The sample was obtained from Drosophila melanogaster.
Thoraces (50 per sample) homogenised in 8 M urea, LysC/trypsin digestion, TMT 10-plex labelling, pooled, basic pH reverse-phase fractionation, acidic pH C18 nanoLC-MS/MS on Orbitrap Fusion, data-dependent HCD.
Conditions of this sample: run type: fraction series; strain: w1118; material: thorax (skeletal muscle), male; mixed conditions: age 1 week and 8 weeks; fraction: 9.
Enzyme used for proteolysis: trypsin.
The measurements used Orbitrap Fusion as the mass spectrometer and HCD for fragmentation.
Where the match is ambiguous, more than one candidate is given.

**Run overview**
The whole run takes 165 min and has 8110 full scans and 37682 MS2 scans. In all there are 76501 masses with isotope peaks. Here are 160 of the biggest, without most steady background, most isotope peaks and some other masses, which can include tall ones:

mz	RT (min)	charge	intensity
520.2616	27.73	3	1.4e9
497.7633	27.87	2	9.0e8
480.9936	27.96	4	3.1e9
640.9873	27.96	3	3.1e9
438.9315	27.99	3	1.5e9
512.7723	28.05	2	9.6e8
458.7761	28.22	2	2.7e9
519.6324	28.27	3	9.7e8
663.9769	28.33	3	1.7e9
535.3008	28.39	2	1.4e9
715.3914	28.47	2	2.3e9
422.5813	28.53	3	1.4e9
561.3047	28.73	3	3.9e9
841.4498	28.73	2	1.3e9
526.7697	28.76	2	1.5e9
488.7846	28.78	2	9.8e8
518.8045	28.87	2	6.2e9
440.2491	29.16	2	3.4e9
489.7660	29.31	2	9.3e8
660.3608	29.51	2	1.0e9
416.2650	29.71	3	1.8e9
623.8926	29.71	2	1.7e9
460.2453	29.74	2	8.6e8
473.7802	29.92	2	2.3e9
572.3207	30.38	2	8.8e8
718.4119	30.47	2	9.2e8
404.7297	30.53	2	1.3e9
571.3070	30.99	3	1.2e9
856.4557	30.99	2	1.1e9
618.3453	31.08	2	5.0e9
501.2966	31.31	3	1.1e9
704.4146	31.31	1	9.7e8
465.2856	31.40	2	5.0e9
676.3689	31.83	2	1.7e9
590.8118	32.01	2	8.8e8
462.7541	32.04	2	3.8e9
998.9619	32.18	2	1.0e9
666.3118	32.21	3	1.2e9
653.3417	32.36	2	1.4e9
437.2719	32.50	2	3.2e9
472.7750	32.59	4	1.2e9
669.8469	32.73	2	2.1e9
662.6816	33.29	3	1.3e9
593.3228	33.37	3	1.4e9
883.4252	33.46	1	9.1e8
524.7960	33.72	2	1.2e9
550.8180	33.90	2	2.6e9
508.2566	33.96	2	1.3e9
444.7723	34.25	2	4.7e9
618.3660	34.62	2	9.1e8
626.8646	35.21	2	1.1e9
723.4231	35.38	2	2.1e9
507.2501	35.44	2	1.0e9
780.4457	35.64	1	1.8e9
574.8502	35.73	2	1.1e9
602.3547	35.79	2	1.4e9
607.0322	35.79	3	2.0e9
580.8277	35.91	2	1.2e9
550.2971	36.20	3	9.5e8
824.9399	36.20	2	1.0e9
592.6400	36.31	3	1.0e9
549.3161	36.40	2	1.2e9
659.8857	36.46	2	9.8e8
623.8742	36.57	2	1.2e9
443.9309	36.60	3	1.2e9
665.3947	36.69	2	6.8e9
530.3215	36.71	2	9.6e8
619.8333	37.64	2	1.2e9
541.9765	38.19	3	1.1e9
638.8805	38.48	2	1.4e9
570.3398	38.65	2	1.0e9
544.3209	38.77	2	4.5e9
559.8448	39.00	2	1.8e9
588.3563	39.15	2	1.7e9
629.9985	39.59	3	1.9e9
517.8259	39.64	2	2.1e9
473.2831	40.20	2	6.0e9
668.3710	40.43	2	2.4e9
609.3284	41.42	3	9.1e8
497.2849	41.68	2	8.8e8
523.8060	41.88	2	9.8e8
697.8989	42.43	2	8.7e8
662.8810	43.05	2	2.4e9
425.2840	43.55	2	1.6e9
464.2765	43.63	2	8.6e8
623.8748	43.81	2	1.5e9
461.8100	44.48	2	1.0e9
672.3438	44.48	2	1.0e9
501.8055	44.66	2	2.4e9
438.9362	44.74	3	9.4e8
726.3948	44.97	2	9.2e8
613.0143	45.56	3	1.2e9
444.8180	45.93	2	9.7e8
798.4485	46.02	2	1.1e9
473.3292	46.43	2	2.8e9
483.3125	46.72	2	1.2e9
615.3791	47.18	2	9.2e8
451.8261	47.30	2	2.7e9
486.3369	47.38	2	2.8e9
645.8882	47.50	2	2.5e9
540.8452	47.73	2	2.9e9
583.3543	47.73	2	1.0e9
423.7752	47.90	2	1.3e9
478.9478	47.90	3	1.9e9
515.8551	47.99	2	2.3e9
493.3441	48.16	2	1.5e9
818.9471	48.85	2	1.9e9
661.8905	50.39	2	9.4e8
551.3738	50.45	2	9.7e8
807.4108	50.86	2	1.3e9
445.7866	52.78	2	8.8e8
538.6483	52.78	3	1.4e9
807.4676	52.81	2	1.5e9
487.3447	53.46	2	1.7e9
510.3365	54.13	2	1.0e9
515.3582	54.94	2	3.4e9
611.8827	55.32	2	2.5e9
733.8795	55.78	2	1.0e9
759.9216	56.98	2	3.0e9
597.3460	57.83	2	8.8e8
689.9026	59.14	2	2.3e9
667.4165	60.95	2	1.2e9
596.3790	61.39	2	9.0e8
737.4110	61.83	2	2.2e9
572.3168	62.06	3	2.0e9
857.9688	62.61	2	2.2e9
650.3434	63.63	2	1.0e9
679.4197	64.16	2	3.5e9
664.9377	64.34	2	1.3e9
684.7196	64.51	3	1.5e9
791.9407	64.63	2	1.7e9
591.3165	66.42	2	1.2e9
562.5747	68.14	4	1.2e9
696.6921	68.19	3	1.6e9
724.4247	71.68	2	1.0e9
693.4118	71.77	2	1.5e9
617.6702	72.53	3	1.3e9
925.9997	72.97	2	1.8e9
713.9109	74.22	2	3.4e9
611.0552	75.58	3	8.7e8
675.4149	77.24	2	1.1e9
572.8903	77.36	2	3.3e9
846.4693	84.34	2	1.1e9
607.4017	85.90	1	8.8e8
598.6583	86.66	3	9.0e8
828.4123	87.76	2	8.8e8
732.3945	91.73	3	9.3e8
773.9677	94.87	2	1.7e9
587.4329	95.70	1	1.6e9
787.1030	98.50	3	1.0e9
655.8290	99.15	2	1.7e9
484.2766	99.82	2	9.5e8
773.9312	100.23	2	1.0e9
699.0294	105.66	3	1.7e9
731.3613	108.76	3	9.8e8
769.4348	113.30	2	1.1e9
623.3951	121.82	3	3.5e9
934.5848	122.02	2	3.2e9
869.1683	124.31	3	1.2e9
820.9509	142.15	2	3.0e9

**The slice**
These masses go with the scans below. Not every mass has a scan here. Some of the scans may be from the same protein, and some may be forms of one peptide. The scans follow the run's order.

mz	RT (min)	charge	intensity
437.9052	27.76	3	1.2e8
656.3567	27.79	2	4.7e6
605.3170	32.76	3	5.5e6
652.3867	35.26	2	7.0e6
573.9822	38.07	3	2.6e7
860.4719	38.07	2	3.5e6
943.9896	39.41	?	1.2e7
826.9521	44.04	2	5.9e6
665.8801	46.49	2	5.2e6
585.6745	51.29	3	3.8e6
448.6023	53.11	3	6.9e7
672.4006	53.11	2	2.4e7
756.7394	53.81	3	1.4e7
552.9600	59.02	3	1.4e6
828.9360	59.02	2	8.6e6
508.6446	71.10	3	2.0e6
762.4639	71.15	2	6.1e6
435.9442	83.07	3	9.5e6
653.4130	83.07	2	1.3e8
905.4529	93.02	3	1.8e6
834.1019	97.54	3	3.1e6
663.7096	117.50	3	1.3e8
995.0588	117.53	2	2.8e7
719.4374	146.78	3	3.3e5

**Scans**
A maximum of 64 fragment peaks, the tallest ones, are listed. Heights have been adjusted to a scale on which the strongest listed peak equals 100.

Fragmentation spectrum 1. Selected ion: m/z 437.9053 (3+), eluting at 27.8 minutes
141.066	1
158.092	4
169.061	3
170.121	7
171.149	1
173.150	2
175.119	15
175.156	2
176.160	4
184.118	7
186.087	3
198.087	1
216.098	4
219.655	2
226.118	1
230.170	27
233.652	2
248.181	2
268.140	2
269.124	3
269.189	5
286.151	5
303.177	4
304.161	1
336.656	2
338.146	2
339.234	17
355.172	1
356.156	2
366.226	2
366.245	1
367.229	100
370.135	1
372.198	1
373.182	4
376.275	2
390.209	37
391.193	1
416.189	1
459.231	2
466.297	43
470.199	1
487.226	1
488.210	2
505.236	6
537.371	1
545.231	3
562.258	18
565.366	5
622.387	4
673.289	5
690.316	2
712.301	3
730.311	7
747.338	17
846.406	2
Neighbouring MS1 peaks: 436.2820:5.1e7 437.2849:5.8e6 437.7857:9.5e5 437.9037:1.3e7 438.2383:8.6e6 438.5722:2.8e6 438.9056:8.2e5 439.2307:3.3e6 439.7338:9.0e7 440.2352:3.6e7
Leading candidate: [+229.1629]-HVVGQGDSQR - near certain, 99%
Peak identities: 175.119 [y1+] | 303.177 [y2+] | 390.209 [y3+] | 505.236 [y4+] | 562.258 [y5+] | 690.316 [y6+] | 747.338 [y7+] | 846.406 [y8+] | 367.229 [b1+] | 184.118 [b1++] | 466.297 [b2+] | 233.652 [b2++] | 565.366 [b3+] | 622.387 [b4+] | 158.092 [y1-NH3+] | 286.151 [y2-NH3+] | 372.198 [y3-H2O+] | 373.182 [y3-NH3+] | 487.226 [y4-H2O+] | 488.210 [y4-NH3+] | 545.231 [y5-NH3+] | 673.289 [y6-NH3+] | 336.656 [y6-H2O++] | 730.311 [y7-NH3+] | 339.234 [a1+] | 537.371 [a3+] | 186.087 [int GQ] | 198.087 [int SQ-H2O] | 216.098 [int SQ] | 230.170 [cleaved tag]

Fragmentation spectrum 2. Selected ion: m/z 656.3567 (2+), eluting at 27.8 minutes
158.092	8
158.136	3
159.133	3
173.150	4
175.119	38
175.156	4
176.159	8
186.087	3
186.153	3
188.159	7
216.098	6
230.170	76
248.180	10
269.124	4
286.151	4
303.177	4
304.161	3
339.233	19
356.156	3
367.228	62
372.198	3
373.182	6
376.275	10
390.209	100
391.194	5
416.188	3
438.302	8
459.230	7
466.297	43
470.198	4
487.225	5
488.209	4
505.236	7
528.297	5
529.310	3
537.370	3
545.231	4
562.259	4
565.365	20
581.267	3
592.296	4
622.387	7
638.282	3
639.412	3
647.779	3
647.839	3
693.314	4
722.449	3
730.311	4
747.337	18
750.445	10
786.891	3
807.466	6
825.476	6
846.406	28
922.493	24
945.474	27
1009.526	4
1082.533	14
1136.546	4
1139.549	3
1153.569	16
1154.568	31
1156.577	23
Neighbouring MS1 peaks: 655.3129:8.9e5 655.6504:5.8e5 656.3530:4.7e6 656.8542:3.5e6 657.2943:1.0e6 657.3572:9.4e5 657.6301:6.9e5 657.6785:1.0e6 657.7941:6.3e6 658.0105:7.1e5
Same neutral mass as scan 1, at another charge and at about the same time. The peaks in common include scan 1's b4+, y1+, y2+, y3+, y4+, y5+, y7+ and y8+.
Leading candidate: [+229.1629]-HVVGQGDSQR - very likely, 90%
Peak identities: 175.119 [y1+] | 303.177 [y2+] | 390.209 [y3+] | 505.236 [y4+] | 562.259 [y5+] | 747.337 [y7+] | 846.406 [y8+] | 945.474 [y9+] | 367.228 [b1+] | 466.297 [b2+] | 565.365 [b3+] | 622.387 [b4+] | 750.445 [b5+] | 807.466 [b6+] | 922.493 [b7+] | 1009.526 [b8+] | 158.092 [y1-NH3+] | 286.151 [y2-NH3+] | 372.198 [y3-H2O+] | 373.182 [y3-NH3+] | 487.225 [y4-H2O+] | 488.209 [y4-NH3+] | 545.231 [y5-NH3+] | 730.311 [y7-NH3+] | 339.233 [a1+] | 438.302 [a2+] | 537.370 [a3+] | 722.449 [a5+] | 647.839 [precursor-NH3++] | 186.087 [int GQ] | 216.098 [int SQ] | 230.170 [cleaved tag]

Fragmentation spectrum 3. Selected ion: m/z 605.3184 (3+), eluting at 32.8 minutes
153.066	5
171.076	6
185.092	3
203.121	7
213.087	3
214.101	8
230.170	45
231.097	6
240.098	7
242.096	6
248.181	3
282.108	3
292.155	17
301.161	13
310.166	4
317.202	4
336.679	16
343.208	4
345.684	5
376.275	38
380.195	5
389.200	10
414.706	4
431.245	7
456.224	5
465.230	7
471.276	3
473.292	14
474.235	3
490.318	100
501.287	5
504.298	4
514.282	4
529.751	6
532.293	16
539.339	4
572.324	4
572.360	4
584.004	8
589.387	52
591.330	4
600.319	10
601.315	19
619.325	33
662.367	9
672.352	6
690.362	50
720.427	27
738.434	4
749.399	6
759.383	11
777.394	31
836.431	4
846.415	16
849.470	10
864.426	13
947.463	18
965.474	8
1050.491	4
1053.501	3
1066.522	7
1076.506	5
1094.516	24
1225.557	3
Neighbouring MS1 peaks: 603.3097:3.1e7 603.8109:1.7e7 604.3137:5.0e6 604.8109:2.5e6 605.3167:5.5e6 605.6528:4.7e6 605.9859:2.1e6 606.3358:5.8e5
Leading candidate: [+229.1629]-SNTSASSTEMVNK[+229.1629] - near certain, 99%
Peak identities: 376.275 [y1+] | 490.318 [y2+] | 589.387 [y3+] | 720.427 [y4+] | 849.470 [y5+] | 317.202 [b1+] | 431.245 [b2+] | 532.293 [b3+] | 619.325 [b4+] | 690.362 [b5+] | 777.394 [b6+] | 864.426 [b7+] | 965.474 [b8+] | 1094.516 [b9+] | 1225.557 [b10+] | 473.292 [y2-NH3+] | 572.360 [y3-NH3+] | 514.282 [b3-H2O+] | 601.315 [b4-H2O+] | 672.352 [b5-H2O+] | 759.383 [b6-H2O+] | 846.415 [b7-H2O+] | 947.463 [b8-H2O+] | 1076.506 [b9-H2O+] | 504.298 [a3+] | 591.330 [a4+] | 662.367 [a5+] | 749.399 [a6+] | 836.431 [a7+] | 1066.522 [a9+] | 213.087 [int TE-H2O] | 231.097 [int TE] | 230.170 [cleaved tag]

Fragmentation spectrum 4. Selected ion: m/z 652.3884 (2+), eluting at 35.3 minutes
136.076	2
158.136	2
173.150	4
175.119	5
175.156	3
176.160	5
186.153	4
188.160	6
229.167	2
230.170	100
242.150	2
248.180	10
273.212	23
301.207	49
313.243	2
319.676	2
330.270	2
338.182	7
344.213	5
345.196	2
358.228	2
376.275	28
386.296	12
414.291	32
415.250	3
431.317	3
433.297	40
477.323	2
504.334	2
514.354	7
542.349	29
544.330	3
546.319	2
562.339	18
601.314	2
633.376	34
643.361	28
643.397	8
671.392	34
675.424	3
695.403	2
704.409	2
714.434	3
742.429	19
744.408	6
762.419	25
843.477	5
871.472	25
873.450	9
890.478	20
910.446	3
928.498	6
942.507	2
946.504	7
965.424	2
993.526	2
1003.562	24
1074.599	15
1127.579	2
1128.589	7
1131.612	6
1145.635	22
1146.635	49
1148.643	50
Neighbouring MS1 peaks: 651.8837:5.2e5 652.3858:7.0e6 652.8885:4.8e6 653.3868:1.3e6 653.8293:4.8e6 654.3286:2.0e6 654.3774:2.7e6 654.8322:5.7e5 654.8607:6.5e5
Leading candidate: [+229.1629]-ALQEAEGK[+229.1629] - very likely, 90%
Peak identities: 376.275 [y1+] | 433.297 [y2+] | 562.339 [y3+] | 633.376 [y4+] | 762.419 [y5+] | 890.478 [y6+] | 1003.562 [y7+] | 301.207 [b1+] | 414.291 [b2+] | 542.349 [b3+] | 671.392 [b4+] | 742.429 [b5+] | 871.472 [b6+] | 928.498 [b7+] | 544.330 [y3-H2O+] | 744.408 [y5-H2O+] | 873.450 [y6-NH3+] | 273.212 [a1+] | 386.296 [a2+] | 514.354 [a3+] | 643.397 [a4+] | 714.434 [a5+] | 843.477 [a6+] | 242.150 [int LQ] | 230.170 [cleaved tag]

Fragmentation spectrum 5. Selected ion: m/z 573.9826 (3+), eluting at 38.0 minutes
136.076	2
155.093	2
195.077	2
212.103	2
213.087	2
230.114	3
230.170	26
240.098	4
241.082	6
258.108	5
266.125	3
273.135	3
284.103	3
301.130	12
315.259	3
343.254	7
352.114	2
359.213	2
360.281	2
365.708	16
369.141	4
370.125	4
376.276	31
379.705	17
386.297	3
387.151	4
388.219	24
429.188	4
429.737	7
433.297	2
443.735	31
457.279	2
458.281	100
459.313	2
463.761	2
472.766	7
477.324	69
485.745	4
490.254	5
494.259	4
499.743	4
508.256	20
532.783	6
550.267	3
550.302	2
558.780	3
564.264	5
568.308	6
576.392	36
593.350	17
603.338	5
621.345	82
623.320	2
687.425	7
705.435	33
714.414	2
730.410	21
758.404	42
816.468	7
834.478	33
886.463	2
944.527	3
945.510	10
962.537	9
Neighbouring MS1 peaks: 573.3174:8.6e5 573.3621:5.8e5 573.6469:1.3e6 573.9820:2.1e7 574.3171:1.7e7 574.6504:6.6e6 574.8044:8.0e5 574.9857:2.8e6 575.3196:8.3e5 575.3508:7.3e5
Leading candidate: [+229.1629]-LDYHQEEVTK[+229.1629] - near certain, 99%
Peak identities: 376.276 [y1+] | 477.324 [y2+] | 576.392 [y3+] | 705.435 [y4+] | 834.478 [y5+] | 962.537 [y6+] | 550.302 [y7++] | 343.254 [b1+] | 458.281 [b2+] | 621.345 [b3+] | 758.404 [b4+] | 379.705 [b4++] | 886.463 [b5+] | 443.735 [b5++] | 508.256 [b6++] | 459.313 [y2-H2O+] | 687.425 [y4-H2O+] | 816.468 [y5-H2O+] | 944.527 [y6-H2O+] | 945.510 [y6-NH3+] | 472.766 [y6-H2O++] | 623.320 [y8-NH3++] | 603.338 [b3-H2O+] | 499.743 [b6-NH3++] | 564.264 [b7-NH3++] | 315.259 [a1+] | 593.350 [a3+] | 730.410 [a4+] | 568.308 [precursor-NH3+++] | 230.114 [int QE-CO] | 240.098 [int QE-H2O] | 258.108 [int QE] | 266.125 [int HQ] | 273.135 [int YH-CO] | 301.130 [int YH] | 369.141 [int QEE-H2O] | 387.151 [int QEE] | 429.188 [int YHQ] | 136.076 [imm(Y)] | 230.170 [cleaved tag]

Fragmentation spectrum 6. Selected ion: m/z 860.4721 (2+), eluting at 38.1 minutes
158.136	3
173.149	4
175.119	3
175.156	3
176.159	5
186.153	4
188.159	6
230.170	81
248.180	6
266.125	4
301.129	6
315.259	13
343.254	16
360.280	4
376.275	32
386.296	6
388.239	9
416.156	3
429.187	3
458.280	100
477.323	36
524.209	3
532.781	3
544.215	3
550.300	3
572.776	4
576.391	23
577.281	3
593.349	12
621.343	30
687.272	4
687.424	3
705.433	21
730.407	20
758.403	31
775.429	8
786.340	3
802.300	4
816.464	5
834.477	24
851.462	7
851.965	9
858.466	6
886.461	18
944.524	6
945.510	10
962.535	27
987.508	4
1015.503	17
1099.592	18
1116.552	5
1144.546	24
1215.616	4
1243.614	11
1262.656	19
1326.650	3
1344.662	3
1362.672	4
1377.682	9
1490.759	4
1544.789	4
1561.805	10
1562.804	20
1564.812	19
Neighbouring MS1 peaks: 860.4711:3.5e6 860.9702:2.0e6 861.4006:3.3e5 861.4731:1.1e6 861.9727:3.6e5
The same neutral mass as scan 5, at another charge and at about the same time. Recurring here: that scan's b5+, y1+, y2+, y3+, y4+, y5+, y6+ and y7++.
Leading candidate: [+229.1629]-LDYHQEEVTK[+229.1629] - near certain, 99%
Peak identities: 376.275 [y1+] | 477.323 [y2+] | 576.391 [y3+] | 705.433 [y4+] | 834.477 [y5+] | 962.535 [y6+] | 1099.592 [y7+] | 550.300 [y7++] | 1262.656 [y8+] | 1377.682 [y9+] | 343.254 [b1+] | 458.280 [b2+] | 621.343 [b3+] | 758.403 [b4+] | 886.461 [b5+] | 1015.503 [b6+] | 1144.546 [b7+] | 572.776 [b7++] | 1243.614 [b8+] | 1344.662 [b9+] | 687.424 [y4-H2O+] | 816.464 [y5-H2O+] | 944.524 [y6-H2O+] | 945.510 [y6-NH3+] | 1326.650 [b9-H2O+] | 315.259 [a1+] | 593.349 [a3+] | 730.407 [a4+] | 858.466 [a5+] | 987.508 [a6+] | 1116.552 [a7+] | 1215.616 [a8+] | 851.462 [precursor-H2O++] | 266.125 [int HQ] | 301.129 [int YH] | 416.156 [int DYH] | 429.187 [int YHQ] | 524.209 [int HQEE] | 544.215 [int DYHQ] | 230.170 [cleaved tag] | 851.965 [precursor-H2O++ 13C]

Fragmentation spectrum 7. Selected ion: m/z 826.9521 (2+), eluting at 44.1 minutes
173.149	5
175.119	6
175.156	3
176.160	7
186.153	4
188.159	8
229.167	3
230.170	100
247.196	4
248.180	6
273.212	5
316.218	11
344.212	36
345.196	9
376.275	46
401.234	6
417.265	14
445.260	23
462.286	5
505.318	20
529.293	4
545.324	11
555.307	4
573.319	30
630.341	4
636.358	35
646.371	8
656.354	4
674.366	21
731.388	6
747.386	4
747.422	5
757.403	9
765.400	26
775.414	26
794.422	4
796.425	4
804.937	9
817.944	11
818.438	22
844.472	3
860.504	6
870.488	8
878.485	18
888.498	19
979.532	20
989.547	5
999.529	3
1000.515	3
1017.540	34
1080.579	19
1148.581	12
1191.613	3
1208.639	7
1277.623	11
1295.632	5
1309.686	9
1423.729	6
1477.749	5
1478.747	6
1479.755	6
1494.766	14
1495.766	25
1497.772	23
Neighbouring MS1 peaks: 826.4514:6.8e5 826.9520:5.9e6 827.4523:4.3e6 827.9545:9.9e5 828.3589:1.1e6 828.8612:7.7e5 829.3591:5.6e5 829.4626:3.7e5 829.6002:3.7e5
Leading candidate: [+229.1629]-NTQTTLEMEK[+229.1629] - near certain, 99%
Peak identities: 376.275 [y1+] | 505.318 [y2+] | 636.358 [y3+] | 765.400 [y4+] | 878.485 [y5+] | 979.532 [y6+] | 1080.579 [y7+] | 1208.639 [y8+] | 1309.686 [y9+] | 344.212 [b1+] | 445.260 [b2+] | 573.319 [b3+] | 674.366 [b4+] | 775.414 [b5+] | 888.498 [b6+] | 1017.540 [b7+] | 1148.581 [b8+] | 1277.623 [b9+] | 747.386 [y4-H2O+] | 1191.613 [y8-NH3+] | 555.307 [b3-H2O+] | 656.354 [b4-H2O+] | 757.403 [b5-H2O+] | 870.488 [b6-H2O+] | 999.529 [b7-H2O+] | 1000.515 [b7-NH3+] | 316.218 [a1+] | 417.265 [a2+] | 545.324 [a3+] | 646.371 [a4+] | 747.422 [a5+] | 860.504 [a6+] | 989.547 [a7+] | 817.944 [precursor-H2O++] | 818.438 [precursor-NH3++] | 230.170 [cleaved tag]

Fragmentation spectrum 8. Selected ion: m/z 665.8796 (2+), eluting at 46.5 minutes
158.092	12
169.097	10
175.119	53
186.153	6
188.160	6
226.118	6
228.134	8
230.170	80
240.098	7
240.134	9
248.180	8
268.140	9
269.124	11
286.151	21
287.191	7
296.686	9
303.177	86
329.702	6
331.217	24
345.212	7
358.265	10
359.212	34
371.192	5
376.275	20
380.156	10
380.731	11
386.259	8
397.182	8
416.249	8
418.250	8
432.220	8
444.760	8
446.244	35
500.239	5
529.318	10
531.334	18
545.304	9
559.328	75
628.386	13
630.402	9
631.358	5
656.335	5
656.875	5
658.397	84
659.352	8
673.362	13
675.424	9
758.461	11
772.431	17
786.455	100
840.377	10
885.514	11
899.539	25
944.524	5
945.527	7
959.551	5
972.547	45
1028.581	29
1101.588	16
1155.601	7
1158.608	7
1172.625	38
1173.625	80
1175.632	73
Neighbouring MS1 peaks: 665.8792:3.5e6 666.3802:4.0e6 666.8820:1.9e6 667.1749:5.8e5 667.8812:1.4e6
Leading candidate: [+229.1629]-ESLVQIEQR - near certain, 99%
Peak identities: 175.119 [y1+] | 303.177 [y2+] | 432.220 [y3+] | 545.304 [y4+] | 673.362 [y5+] | 772.431 [y6+] | 885.514 [y7+] | 972.547 [y8+] | 359.212 [b1+] | 446.244 [b2+] | 559.328 [b3+] | 658.397 [b4+] | 786.455 [b5+] | 899.539 [b6+] | 1028.581 [b7+] | 158.092 [y1-NH3+] | 286.151 [y2-NH3+] | 656.335 [y5-NH3+] | 331.217 [a1+] | 418.250 [a2+] | 531.334 [a3+] | 630.402 [a4+] | 758.461 [a5+] | 656.875 [precursor-H2O++] | 228.134 [int VQ] | 371.192 [int QIE] | 230.170 [cleaved tag]

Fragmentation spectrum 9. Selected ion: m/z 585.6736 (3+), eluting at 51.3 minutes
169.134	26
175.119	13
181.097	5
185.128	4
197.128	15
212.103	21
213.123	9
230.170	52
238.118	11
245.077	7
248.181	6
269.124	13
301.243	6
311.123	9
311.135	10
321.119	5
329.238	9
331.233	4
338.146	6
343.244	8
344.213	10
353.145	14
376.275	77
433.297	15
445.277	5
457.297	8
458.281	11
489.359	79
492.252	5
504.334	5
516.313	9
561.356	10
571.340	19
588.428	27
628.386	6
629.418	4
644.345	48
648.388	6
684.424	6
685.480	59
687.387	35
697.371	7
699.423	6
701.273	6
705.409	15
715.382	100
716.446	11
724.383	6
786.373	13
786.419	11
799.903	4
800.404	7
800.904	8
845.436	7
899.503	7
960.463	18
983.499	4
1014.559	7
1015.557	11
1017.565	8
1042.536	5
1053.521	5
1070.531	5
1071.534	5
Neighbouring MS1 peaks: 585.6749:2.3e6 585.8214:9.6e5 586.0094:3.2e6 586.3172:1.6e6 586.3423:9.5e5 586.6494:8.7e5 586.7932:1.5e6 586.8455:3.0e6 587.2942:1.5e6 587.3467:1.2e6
Leading candidate: [+229.1629]-VEEGAPNGSPVIK[+229.1629] - near certain, 99%
Peak identities: 376.275 [y1+] | 489.359 [y2+] | 588.428 [y3+] | 685.480 [y4+] | 343.244 [y4++] | 329.238 [b1+] | 458.281 [b2+] | 644.345 [b4+] | 715.382 [b5+] | 983.499 [b8+] | 1070.531 [b9+] | 697.371 [b5-H2O+] | 301.243 [a1+] | 687.387 [a5+] | 1042.536 [a9+] | 169.134 [int PV-CO] | 197.128 [int PV] | 212.103 [int PN] | 269.124 [int PNG] | 230.170 [cleaved tag] | 1071.534 [b9+ 13C]

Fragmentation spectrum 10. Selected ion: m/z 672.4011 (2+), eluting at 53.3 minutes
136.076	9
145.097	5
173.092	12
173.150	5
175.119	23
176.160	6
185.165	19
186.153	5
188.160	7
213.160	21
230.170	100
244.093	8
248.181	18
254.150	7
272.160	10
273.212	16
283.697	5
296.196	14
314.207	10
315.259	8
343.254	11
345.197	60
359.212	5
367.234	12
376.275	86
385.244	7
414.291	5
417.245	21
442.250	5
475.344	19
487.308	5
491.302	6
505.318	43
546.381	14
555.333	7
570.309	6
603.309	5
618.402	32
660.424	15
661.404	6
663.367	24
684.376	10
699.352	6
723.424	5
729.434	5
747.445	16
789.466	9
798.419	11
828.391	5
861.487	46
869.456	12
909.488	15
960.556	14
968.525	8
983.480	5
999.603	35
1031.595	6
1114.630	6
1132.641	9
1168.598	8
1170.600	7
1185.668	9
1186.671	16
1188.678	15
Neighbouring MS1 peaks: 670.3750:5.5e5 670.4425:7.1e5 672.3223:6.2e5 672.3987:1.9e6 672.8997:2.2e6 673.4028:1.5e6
Leading candidate: [+229.1629]-DPLENAVK[+229.1629] - near certain, 99%
Peak identities: 376.275 [y1+] | 475.344 [y2+] | 546.381 [y3+] | 660.424 [y4+] | 789.466 [y5+] | 999.603 [y7+] | 345.197 [b1+] | 442.250 [b2+] | 555.333 [b3+] | 684.376 [b4+] | 798.419 [b5+] | 869.456 [b6+] | 968.525 [b7+] | 491.302 [y7-H2O++] | 230.170 [cleaved tag]

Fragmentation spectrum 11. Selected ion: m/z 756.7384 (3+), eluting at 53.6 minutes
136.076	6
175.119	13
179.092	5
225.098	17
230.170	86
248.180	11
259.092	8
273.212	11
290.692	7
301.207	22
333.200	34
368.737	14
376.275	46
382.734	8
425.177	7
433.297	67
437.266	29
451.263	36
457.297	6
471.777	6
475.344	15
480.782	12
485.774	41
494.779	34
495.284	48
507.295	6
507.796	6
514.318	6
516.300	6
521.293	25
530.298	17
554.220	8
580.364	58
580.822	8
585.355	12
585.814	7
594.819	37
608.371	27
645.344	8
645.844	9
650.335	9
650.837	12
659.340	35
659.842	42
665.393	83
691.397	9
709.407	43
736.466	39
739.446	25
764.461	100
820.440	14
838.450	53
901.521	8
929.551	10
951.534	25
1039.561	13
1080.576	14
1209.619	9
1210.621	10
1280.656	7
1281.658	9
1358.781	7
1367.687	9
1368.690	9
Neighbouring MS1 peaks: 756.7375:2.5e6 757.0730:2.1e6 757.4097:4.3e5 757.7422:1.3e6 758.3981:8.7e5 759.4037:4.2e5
Leading candidate: [+229.1629]-AHGIGVHSAEEIEEFGK[+229.1629] - near certain, 99%
Peak identities: 376.275 [y1+] | 433.297 [y2+] | 580.364 [y3+] | 709.407 [y4+] | 838.450 [y5+] | 951.534 [y6+] | 1080.576 [y7+] | 1209.619 [y8+] | 1280.656 [y9+] | 1367.687 [y10+] | 301.207 [b1+] | 495.284 [b3+] | 608.371 [b4+] | 665.393 [b5+] | 333.200 [b5++] | 764.461 [b6+] | 382.734 [b6++] | 901.521 [b7+] | 451.263 [b7++] | 494.779 [b8++] | 530.298 [b9++] | 594.819 [b10++] | 659.340 [b11++] | 691.397 [y4-H2O+] | 820.440 [y5-H2O+] | 485.774 [b8-H2O++] | 521.293 [b9-H2O++] | 585.814 [b10-H2O++] | 650.335 [b11-H2O++] | 273.212 [a1+] | 736.466 [a6+] | 225.098 [int HS] | 259.092 [int EE] | 425.177 [int HSAE] | 230.170 [cleaved tag] | 650.837 [b11-H2O++ 13C] | 659.842 [b11++ 13C] | 1210.621 [y8+ 13C] | 1281.658 [y9+ 13C] | 1368.690 [y10+ 13C]

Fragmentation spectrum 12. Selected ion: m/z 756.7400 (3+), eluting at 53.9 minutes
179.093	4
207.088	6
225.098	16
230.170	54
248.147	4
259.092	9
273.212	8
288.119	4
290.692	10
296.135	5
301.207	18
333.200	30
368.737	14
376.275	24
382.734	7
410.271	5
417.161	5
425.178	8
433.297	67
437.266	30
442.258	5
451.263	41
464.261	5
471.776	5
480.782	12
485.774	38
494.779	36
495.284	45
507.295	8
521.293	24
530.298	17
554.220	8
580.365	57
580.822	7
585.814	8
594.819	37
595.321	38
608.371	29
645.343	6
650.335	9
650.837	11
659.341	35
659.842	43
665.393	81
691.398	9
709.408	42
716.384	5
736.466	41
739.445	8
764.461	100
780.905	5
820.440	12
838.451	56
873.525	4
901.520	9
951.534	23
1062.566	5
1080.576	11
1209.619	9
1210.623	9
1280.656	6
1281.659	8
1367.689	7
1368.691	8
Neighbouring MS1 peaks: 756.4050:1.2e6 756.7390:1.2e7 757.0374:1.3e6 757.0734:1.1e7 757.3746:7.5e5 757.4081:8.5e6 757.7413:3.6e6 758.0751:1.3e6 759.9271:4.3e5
Same precursor as scan 11 and at about the same time. Shared peaks include that scan's y3+, y4+, y5+, y6+, y7+, y8+, y9+ and y10+.
Leading candidate: [+229.1629]-AHGIGVHSAEEIEEFGK[+229.1629] - near certain, 99%
Peak identities: 376.275 [y1+] | 433.297 [y2+] | 580.365 [y3+] | 709.408 [y4+] | 838.451 [y5+] | 951.534 [y6+] | 1080.576 [y7+] | 1209.619 [y8+] | 1280.656 [y9+] | 1367.689 [y10+] | 301.207 [b1+] | 495.284 [b3+] | 248.147 [b3++] | 608.371 [b4+] | 665.393 [b5+] | 333.200 [b5++] | 764.461 [b6+] | 382.734 [b6++] | 901.520 [b7+] | 451.263 [b7++] | 494.779 [b8++] | 530.298 [b9++] | 594.819 [b10++] | 659.341 [b11++] | 691.398 [y4-H2O+] | 820.440 [y5-H2O+] | 1062.566 [y7-H2O+] | 442.258 [b7-H2O++] | 485.774 [b8-H2O++] | 521.293 [b9-H2O++] | 585.814 [b10-H2O++] | 650.335 [b11-H2O++] | 273.212 [a1+] | 410.271 [a2+] | 736.466 [a6+] | 873.525 [a7+] | 207.088 [int HS-H2O] | 225.098 [int HS] | 259.092 [int EE] | 288.119 [int SAE] | 296.135 [int HSA] | 417.161 [int SAEE] | 425.178 [int HSAE] | 230.170 [cleaved tag] | 595.321 [b10++ 13C] | 650.837 [b11-H2O++ 13C] | 659.842 [b11++ 13C] | 1210.623 [y8+ 13C] | 1281.659 [y9+ 13C] | 1368.691 [y10+ 13C]

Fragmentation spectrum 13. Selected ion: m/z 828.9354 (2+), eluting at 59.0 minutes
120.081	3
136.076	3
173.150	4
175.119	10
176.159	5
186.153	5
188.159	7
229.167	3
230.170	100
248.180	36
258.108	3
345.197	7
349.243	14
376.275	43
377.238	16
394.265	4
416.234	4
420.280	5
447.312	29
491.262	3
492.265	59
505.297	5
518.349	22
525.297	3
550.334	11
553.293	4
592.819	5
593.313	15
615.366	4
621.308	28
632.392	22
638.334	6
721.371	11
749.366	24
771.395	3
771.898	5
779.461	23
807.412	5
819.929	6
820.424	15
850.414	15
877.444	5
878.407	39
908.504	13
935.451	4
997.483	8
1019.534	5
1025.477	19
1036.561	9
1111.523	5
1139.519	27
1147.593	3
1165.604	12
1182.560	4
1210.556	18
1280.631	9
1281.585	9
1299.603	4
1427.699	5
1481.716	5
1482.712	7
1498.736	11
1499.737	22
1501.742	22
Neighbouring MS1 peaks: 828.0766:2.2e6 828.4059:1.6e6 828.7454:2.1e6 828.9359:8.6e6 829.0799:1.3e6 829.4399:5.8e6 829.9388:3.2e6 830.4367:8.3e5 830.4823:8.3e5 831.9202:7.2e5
Leading candidate: [+229.1629]-FDEQEFNAAK[+229.1629] - near certain, 99%
Peak identities: 376.275 [y1+] | 447.312 [y2+] | 518.349 [y3+] | 632.392 [y4+] | 779.461 [y5+] | 908.504 [y6+] | 1036.561 [y7+] | 1165.604 [y8+] | 1280.631 [y9+] | 377.238 [b1+] | 492.265 [b2+] | 621.308 [b3+] | 749.366 [b4+] | 878.407 [b5+] | 1025.477 [b6+] | 1139.519 [b7+] | 1210.556 [b8+] | 1281.585 [b9+] | 615.366 [y4-NH3+] | 1019.534 [y7-NH3+] | 1147.593 [y8-H2O+] | 349.243 [a1+] | 593.313 [a3+] | 721.371 [a4+] | 850.414 [a5+] | 997.483 [a6+] | 1111.523 [a7+] | 1182.560 [a8+] | 819.929 [precursor-H2O++] | 820.424 [precursor-NH3++] | 258.108 [int EQ] | 120.081 [imm(F)] | 230.170 [cleaved tag]

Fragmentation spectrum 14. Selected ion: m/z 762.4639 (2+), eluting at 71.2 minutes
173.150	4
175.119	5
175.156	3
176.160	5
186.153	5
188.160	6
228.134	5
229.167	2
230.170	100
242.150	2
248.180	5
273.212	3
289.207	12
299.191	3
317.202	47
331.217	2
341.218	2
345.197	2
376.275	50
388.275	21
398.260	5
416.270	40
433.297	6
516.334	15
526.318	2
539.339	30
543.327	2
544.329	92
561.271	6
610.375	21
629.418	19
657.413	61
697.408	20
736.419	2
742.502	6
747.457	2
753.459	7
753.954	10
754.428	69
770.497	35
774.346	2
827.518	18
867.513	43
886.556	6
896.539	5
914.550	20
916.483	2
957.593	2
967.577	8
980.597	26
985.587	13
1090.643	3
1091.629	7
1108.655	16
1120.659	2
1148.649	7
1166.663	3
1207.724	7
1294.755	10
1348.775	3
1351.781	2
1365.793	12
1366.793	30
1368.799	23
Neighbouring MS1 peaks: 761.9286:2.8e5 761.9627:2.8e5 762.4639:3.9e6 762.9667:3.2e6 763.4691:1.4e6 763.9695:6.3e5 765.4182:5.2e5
Leading candidate: [+229.1629]-SVQLLGSAYK[+229.1629] - near certain, 99%
Peak identities: 376.275 [y1+] | 539.339 [y2+] | 610.375 [y3+] | 697.408 [y4+] | 754.428 [y5+] | 867.513 [y6+] | 980.597 [y7+] | 1108.655 [y8+] | 1207.724 [y9+] | 317.202 [b1+] | 416.270 [b2+] | 544.329 [b3+] | 657.413 [b4+] | 770.497 [b5+] | 827.518 [b6+] | 914.550 [b7+] | 985.587 [b8+] | 1148.649 [b9+] | 736.419 [y5-H2O+] | 1090.643 [y8-H2O+] | 1091.629 [y8-NH3+] | 398.260 [b2-H2O+] | 526.318 [b3-H2O+] | 896.539 [b7-H2O+] | 967.577 [b8-H2O+] | 289.207 [a1+] | 388.275 [a2+] | 516.334 [a3+] | 629.418 [a4+] | 742.502 [a5+] | 886.556 [a7+] | 957.593 [a8+] | 1120.659 [a9+] | 753.459 [precursor-H2O++] | 753.954 [precursor-NH3++] | 228.134 [int VQ] | 242.150 [int QL] | 341.218 [int VQL] | 230.170 [cleaved tag]

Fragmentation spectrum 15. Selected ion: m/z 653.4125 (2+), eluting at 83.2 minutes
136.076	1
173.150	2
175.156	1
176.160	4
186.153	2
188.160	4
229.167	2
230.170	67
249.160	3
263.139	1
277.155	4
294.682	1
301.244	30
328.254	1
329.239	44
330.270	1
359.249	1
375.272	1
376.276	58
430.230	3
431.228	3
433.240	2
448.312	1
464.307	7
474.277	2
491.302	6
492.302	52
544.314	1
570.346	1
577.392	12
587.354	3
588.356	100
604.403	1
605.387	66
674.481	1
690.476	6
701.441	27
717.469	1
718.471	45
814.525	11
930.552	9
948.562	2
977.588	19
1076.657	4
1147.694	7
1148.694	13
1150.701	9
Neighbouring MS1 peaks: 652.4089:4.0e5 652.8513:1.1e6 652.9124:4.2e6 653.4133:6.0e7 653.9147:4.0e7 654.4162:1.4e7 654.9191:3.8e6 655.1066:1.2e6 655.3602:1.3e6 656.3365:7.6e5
Leading candidate: [+229.1629]-VYLLPDK[+229.1629] - near certain, 99%
Peak identities: 376.276 [y1+] | 491.302 [y2+] | 588.356 [y3+] | 701.441 [y4+] | 814.525 [y5+] | 977.588 [y6+] | 329.239 [b1+] | 492.302 [b2+] | 605.387 [b3+] | 718.471 [b4+] | 930.552 [b6+] | 359.249 [y1-NH3+] | 474.277 [y2-NH3+] | 570.346 [y3-H2O+] | 301.244 [a1+] | 464.307 [a2+] | 577.392 [a3+] | 690.476 [a4+] | 249.160 [int YL-CO] | 277.155 [int YL] | 136.076 [imm(Y)] | 230.170 [cleaved tag]

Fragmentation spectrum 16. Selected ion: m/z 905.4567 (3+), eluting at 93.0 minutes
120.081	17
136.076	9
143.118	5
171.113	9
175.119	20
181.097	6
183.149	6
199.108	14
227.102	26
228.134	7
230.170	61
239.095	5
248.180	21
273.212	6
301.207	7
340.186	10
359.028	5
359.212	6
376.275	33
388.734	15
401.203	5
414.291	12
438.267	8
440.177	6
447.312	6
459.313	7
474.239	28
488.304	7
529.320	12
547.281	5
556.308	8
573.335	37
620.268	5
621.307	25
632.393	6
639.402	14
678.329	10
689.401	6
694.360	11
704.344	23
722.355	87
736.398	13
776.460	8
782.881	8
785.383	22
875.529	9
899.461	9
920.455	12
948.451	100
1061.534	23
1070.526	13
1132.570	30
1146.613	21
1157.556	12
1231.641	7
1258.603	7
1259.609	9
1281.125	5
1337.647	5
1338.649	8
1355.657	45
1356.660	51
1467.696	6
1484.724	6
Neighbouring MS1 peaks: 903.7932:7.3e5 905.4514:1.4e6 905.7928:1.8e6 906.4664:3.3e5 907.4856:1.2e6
Leading candidate: [+229.1629]-EDFTPELAVQPTSGNYYPITSR - near certain, 99%
Peak identities: 175.119 [y1+] | 573.335 [y5+] | 736.398 [y6+] | 899.461 [y7+] | 1070.526 [y9+] | 1157.556 [y10+] | 1258.603 [y11+] | 1355.657 [y12+] | 678.329 [y12++] | 359.212 [b1+] | 474.239 [b2+] | 621.307 [b3+] | 722.355 [b4+] | 948.451 [b6+] | 1061.534 [b7+] | 1132.570 [b8+] | 1231.641 [b9+] | 556.308 [y5-NH3+] | 1337.647 [y12-H2O+] | 704.344 [b4-H2O+] | 694.360 [a4+] | 920.455 [a6+] | 143.118 [int AV-CO] | 171.113 [int AV] | 181.097 [int TP-H2O] | 199.108 [int TP] | 227.102 [int PE] | 228.134 [int VQ] | 340.186 [int PEL] | 620.268 [int PTSGNY] | 120.081 [imm(F)] | 136.076 [imm(Y)] | 230.170 [cleaved tag] | 1259.609 [y11+ 13C] | 1338.649 [y12-H2O+ 13C] | 1356.660 [y12+ 13C]

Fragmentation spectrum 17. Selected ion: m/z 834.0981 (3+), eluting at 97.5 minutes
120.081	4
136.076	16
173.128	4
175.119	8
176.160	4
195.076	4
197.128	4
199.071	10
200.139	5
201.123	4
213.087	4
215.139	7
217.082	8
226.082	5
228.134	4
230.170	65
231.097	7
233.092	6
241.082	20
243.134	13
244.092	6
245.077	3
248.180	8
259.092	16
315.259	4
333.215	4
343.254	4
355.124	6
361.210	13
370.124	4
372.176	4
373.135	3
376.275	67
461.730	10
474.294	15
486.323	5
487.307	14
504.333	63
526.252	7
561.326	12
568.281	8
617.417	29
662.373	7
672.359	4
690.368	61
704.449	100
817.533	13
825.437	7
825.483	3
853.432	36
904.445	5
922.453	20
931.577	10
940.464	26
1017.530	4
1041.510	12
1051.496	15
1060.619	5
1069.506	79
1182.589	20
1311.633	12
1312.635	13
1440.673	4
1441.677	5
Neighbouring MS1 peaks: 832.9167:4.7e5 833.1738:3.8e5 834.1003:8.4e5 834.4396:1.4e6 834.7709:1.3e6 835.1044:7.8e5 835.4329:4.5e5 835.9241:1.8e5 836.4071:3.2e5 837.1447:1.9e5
Leading candidate: [+229.1629]-MLSEYSELEEENISLQK[+229.1629] - near certain, 99%
Peak identities: 376.275 [y1+] | 504.333 [y2+] | 617.417 [y3+] | 704.449 [y4+] | 817.533 [y5+] | 931.577 [y6+] | 1060.619 [y7+] | 361.210 [b1+] | 474.294 [b2+] | 561.326 [b3+] | 690.368 [b4+] | 853.432 [b5+] | 940.464 [b6+] | 1069.506 [b7+] | 1182.589 [b8+] | 1311.633 [b9+] | 1440.673 [b10+] | 486.323 [y2-H2O+] | 487.307 [y2-NH3+] | 672.359 [b4-H2O+] | 922.453 [b6-H2O+] | 1051.496 [b7-H2O+] | 333.215 [a1+] | 662.373 [a4+] | 825.437 [a5+] | 1041.510 [a7+] | 173.128 [int LS-CO] | 199.071 [int SE-H2O] | 200.139 [int NI-CO] | 201.123 [int LS] | 215.139 [int EL-CO] | 217.082 [int SE] | 226.082 [int EN-H2O] | 228.134 [int NI] | 231.097 [int EE-CO] | 241.082 [int EE-H2O] | 243.134 [int EL] | 244.092 [int EN] | 259.092 [int EE] | 355.124 [int EEN-H2O] | 372.176 [int ELE] | 373.135 [int EEN] | 136.076 [imm(Y)] | 230.170 [cleaved tag] | 1312.635 [b9+ 13C] | 1441.677 [b10+ 13C]

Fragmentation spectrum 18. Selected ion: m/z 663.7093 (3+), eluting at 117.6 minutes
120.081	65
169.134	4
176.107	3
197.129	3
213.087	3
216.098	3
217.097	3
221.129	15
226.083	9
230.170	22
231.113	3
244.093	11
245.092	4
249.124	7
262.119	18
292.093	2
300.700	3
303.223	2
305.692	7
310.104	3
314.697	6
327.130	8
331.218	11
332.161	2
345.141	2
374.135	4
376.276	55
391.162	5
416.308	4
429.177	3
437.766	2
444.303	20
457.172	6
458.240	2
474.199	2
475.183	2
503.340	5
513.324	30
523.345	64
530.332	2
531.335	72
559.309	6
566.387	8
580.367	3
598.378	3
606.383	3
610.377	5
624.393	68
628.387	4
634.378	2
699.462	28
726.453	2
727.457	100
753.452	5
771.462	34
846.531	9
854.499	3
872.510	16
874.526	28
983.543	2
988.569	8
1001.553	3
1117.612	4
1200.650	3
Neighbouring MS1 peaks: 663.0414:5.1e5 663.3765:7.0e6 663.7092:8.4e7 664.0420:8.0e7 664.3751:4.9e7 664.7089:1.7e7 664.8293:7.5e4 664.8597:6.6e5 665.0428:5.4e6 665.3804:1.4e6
Leading candidate: [+229.1629]-TLSPVFNETFTFK[+229.1629] - near certain, 99%
Peak identities: 376.276 [y1+] | 523.345 [y2+] | 624.393 [y3+] | 771.462 [y4+] | 872.510 [y5+] | 1001.553 [y6+] | 331.218 [b1+] | 444.303 [b2+] | 531.335 [b3+] | 628.387 [b4+] | 727.457 [b5+] | 874.526 [b6+] | 988.569 [b7+] | 1117.612 [b8+] | 606.383 [y3-H2O+] | 753.452 [y4-H2O+] | 854.499 [y5-H2O+] | 983.543 [y6-H2O+] | 513.324 [b3-H2O+] | 610.377 [b4-H2O+] | 1200.650 [b9-H2O+] | 303.223 [a1+] | 416.308 [a2+] | 503.340 [a3+] | 699.462 [a5+] | 846.531 [a6+] | 169.134 [int PV-CO] | 197.129 [int PV] | 216.098 [int NE-CO] | 221.129 [int TF-CO] | 226.083 [int NE-H2O] | 231.113 [int TF-H2O] | 244.093 [int NE] | 249.124 [int TF] | 262.119 [int FN] | 327.130 [int NET-H2O] | 345.141 [int NET] | 391.162 [int FNE] | 458.240 [int PVFN] | 120.081 [imm(F)] | 230.170 [cleaved tag]

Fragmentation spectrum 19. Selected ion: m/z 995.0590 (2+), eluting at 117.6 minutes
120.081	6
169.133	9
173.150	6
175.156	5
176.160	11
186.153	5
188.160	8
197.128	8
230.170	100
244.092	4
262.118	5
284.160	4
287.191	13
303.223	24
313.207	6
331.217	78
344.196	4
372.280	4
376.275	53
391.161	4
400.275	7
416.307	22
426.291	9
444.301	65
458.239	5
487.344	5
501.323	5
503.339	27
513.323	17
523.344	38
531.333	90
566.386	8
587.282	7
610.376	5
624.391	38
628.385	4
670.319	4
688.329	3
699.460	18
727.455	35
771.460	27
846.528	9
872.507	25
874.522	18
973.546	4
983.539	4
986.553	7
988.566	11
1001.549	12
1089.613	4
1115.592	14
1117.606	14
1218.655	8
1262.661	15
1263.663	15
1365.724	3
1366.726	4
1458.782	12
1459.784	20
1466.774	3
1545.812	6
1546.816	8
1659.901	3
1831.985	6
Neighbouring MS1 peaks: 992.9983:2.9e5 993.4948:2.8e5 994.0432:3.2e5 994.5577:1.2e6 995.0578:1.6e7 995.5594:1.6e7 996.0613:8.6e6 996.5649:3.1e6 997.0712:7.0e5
Same neutral mass as scan 18, at another charge and at about the same time. Shared peaks include that scan's b7+, b8+, y1+, y2+, y3+, y4+, y5+ and y6+.
Leading candidate: [+229.1629]-TLSPVFNETFTFK[+229.1629] - near certain, 99%
Peak identities: 376.275 [y1+] | 523.344 [y2+] | 624.391 [y3+] | 771.460 [y4+] | 872.507 [y5+] | 1001.549 [y6+] | 1115.592 [y7+] | 1262.661 [y8+] | 1458.782 [y10+] | 1545.812 [y11+] | 331.217 [b1+] | 444.301 [b2+] | 531.333 [b3+] | 628.385 [b4+] | 727.455 [b5+] | 874.522 [b6+] | 988.566 [b7+] | 1117.606 [b8+] | 1218.655 [b9+] | 1365.724 [b10+] | 1466.774 [b11+] | 983.539 [y6-H2O+] | 426.291 [b2-H2O+] | 513.323 [b3-H2O+] | 610.376 [b4-H2O+] | 303.223 [a1+] | 416.307 [a2+] | 503.339 [a3+] | 699.460 [a5+] | 846.528 [a6+] | 1089.613 [a8+] | 986.553 [precursor-NH3++] | 169.133 [int PV-CO] | 197.128 [int PV] | 244.092 [int NE] | 262.118 [int FN] | 284.160 [int SPV] | 344.196 [int PVF] | 391.161 [int FNE] | 458.239 [int PVFN] | 587.282 [int PVFNE] | 688.329 [int PVFNET] | 120.081 [imm(F)] | 230.170 [cleaved tag] | 1263.663 [y8+ 13C] | 1366.726 [b10+ 13C] | 1459.784 [y10+ 13C] | 1546.816 [y11+ 13C]

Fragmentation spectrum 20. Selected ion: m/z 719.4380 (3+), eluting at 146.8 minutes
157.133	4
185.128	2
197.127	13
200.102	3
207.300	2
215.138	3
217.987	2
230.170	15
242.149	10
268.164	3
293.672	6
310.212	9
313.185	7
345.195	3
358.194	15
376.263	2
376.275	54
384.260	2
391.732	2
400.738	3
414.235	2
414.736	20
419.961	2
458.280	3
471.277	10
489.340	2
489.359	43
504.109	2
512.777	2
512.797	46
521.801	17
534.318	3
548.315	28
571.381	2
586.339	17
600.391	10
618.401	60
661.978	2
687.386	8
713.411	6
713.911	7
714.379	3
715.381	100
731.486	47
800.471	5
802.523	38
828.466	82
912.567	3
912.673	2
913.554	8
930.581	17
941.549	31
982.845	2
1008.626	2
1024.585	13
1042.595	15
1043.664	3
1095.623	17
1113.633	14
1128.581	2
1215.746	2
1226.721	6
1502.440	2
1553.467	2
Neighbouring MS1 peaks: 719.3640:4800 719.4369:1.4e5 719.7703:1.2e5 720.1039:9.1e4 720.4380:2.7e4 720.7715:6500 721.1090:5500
Leading candidate: [+229.1629]-DIQEIITALQAIELK[+229.1629] - near certain, 99%
Peak identities: 376.275 [y1+] | 489.359 [y2+] | 618.401 [y3+] | 731.486 [y4+] | 802.523 [y5+] | 930.581 [y6+] | 1043.664 [y7+] | 1215.746 [y9+] | 345.195 [b1+] | 458.280 [b2+] | 586.339 [b3+] | 715.381 [b4+] | 828.466 [b5+] | 941.549 [b6+] | 1042.595 [b7+] | 1113.633 [b8+] | 1226.721 [b9+] | 600.391 [y3-H2O+] | 912.567 [y6-H2O+] | 913.554 [y6-NH3+] | 1024.585 [b7-H2O+] | 1095.623 [b8-H2O+] | 687.386 [a4+] | 800.471 [a5+] | 157.133 [int AL-CO] | 185.128 [int AL] | 197.127 [int IT-H2O] | 200.102 [int QA] | 215.138 [int IT] | 242.149 [int IQ] | 313.185 [int ALQ] | 414.235 [int TALQ] | 230.170 [cleaved tag]

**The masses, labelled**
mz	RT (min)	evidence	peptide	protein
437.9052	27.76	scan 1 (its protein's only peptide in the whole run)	[+229.1629]-HVVGQGDSQR	CG13422 protein (A0ZX43) (rests on one peptide)
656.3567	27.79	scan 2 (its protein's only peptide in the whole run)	[+229.1629]-HVVGQGDSQR	CG13422 protein (A0ZX43) (rests on one peptide)
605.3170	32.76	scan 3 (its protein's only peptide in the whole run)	[+229.1629]-SNTSASSTEMVNK[+229.1629]	CG1218 (rests on one peptide)
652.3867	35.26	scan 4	[+229.1629]-ALQEAEGK[+229.1629]	Probable ATP-dependent RNA helicase DDX46 (C5I7F1)
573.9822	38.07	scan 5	[+229.1629]-LDYHQEEVTK[+229.1629]	Paip1
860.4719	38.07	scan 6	[+229.1629]-LDYHQEEVTK[+229.1629]	Paip1
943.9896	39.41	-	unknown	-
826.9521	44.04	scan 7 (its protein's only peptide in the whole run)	[+229.1629]-NTQTTLEMEK[+229.1629]	Sec3 (rests on one peptide)
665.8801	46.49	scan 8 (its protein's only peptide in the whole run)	[+229.1629]-ESLVQIEQR	para (rests on one peptide)
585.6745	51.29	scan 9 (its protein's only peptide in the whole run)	[+229.1629]-VEEGAPNGSPVIK[+229.1629]	CadN (rests on one peptide)
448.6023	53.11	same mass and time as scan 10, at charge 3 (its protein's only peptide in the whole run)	[+229.1629]-DPLENAVK[+229.1629]	MED9 (rests on one peptide)
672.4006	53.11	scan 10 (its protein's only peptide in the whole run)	[+229.1629]-DPLENAVK[+229.1629]	MED9 (rests on one peptide)
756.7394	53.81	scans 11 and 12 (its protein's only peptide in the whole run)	[+229.1629]-AHGIGVHSAEEIEEFGK[+229.1629]	fax (rests on one peptide)
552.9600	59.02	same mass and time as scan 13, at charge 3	[+229.1629]-FDEQEFNAAK[+229.1629]	Probable ATP-dependent RNA helicase DDX46 (C5I7F1)
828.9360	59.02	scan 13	[+229.1629]-FDEQEFNAAK[+229.1629]	Probable ATP-dependent RNA helicase DDX46 (C5I7F1)
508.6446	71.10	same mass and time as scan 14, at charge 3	[+229.1629]-SVQLLGSAYK[+229.1629]	Syt1
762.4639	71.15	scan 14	[+229.1629]-SVQLLGSAYK[+229.1629]	Syt1
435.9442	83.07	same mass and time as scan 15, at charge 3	[+229.1629]-VYLLPDK[+229.1629]	Syt1
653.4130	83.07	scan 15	[+229.1629]-VYLLPDK[+229.1629]	Syt1
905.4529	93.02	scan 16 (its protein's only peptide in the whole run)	[+229.1629]-EDFTPELAVQPTSGNYYPITSR	LManV (rests on one peptide)
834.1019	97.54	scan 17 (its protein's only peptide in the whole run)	[+229.1629]-MLSEYSELEEENISLQK[+229.1629]	BicD (rests on one peptide)
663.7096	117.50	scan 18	[+229.1629]-TLSPVFNETFTFK[+229.1629]	Syt1
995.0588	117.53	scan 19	[+229.1629]-TLSPVFNETFTFK[+229.1629]	Syt1
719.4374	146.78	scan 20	[+229.1629]-DIQEIITALQAIELK[+229.1629]	Paip1

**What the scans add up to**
- Scans 4 and 13: 2 peptides of Probable ATP-dependent RNA helicase DDX46 (CG6227, C5I7F1). These scans cover residues 899-906 and 921-930 of its 1227 residues.
- Scans 5, 6 and 20: 2 peptides of SD01637p (Paip1, Q7K581). These scans cover residues 355-364 and 440-454 of its 559 residues.
- Scans 14, 15, 18 and 19: 3 peptides of Synaptotagmin 1 (Syt1, P21521). These scans cover residues 156-165, 234-240 and 252-264 of its 474 residues.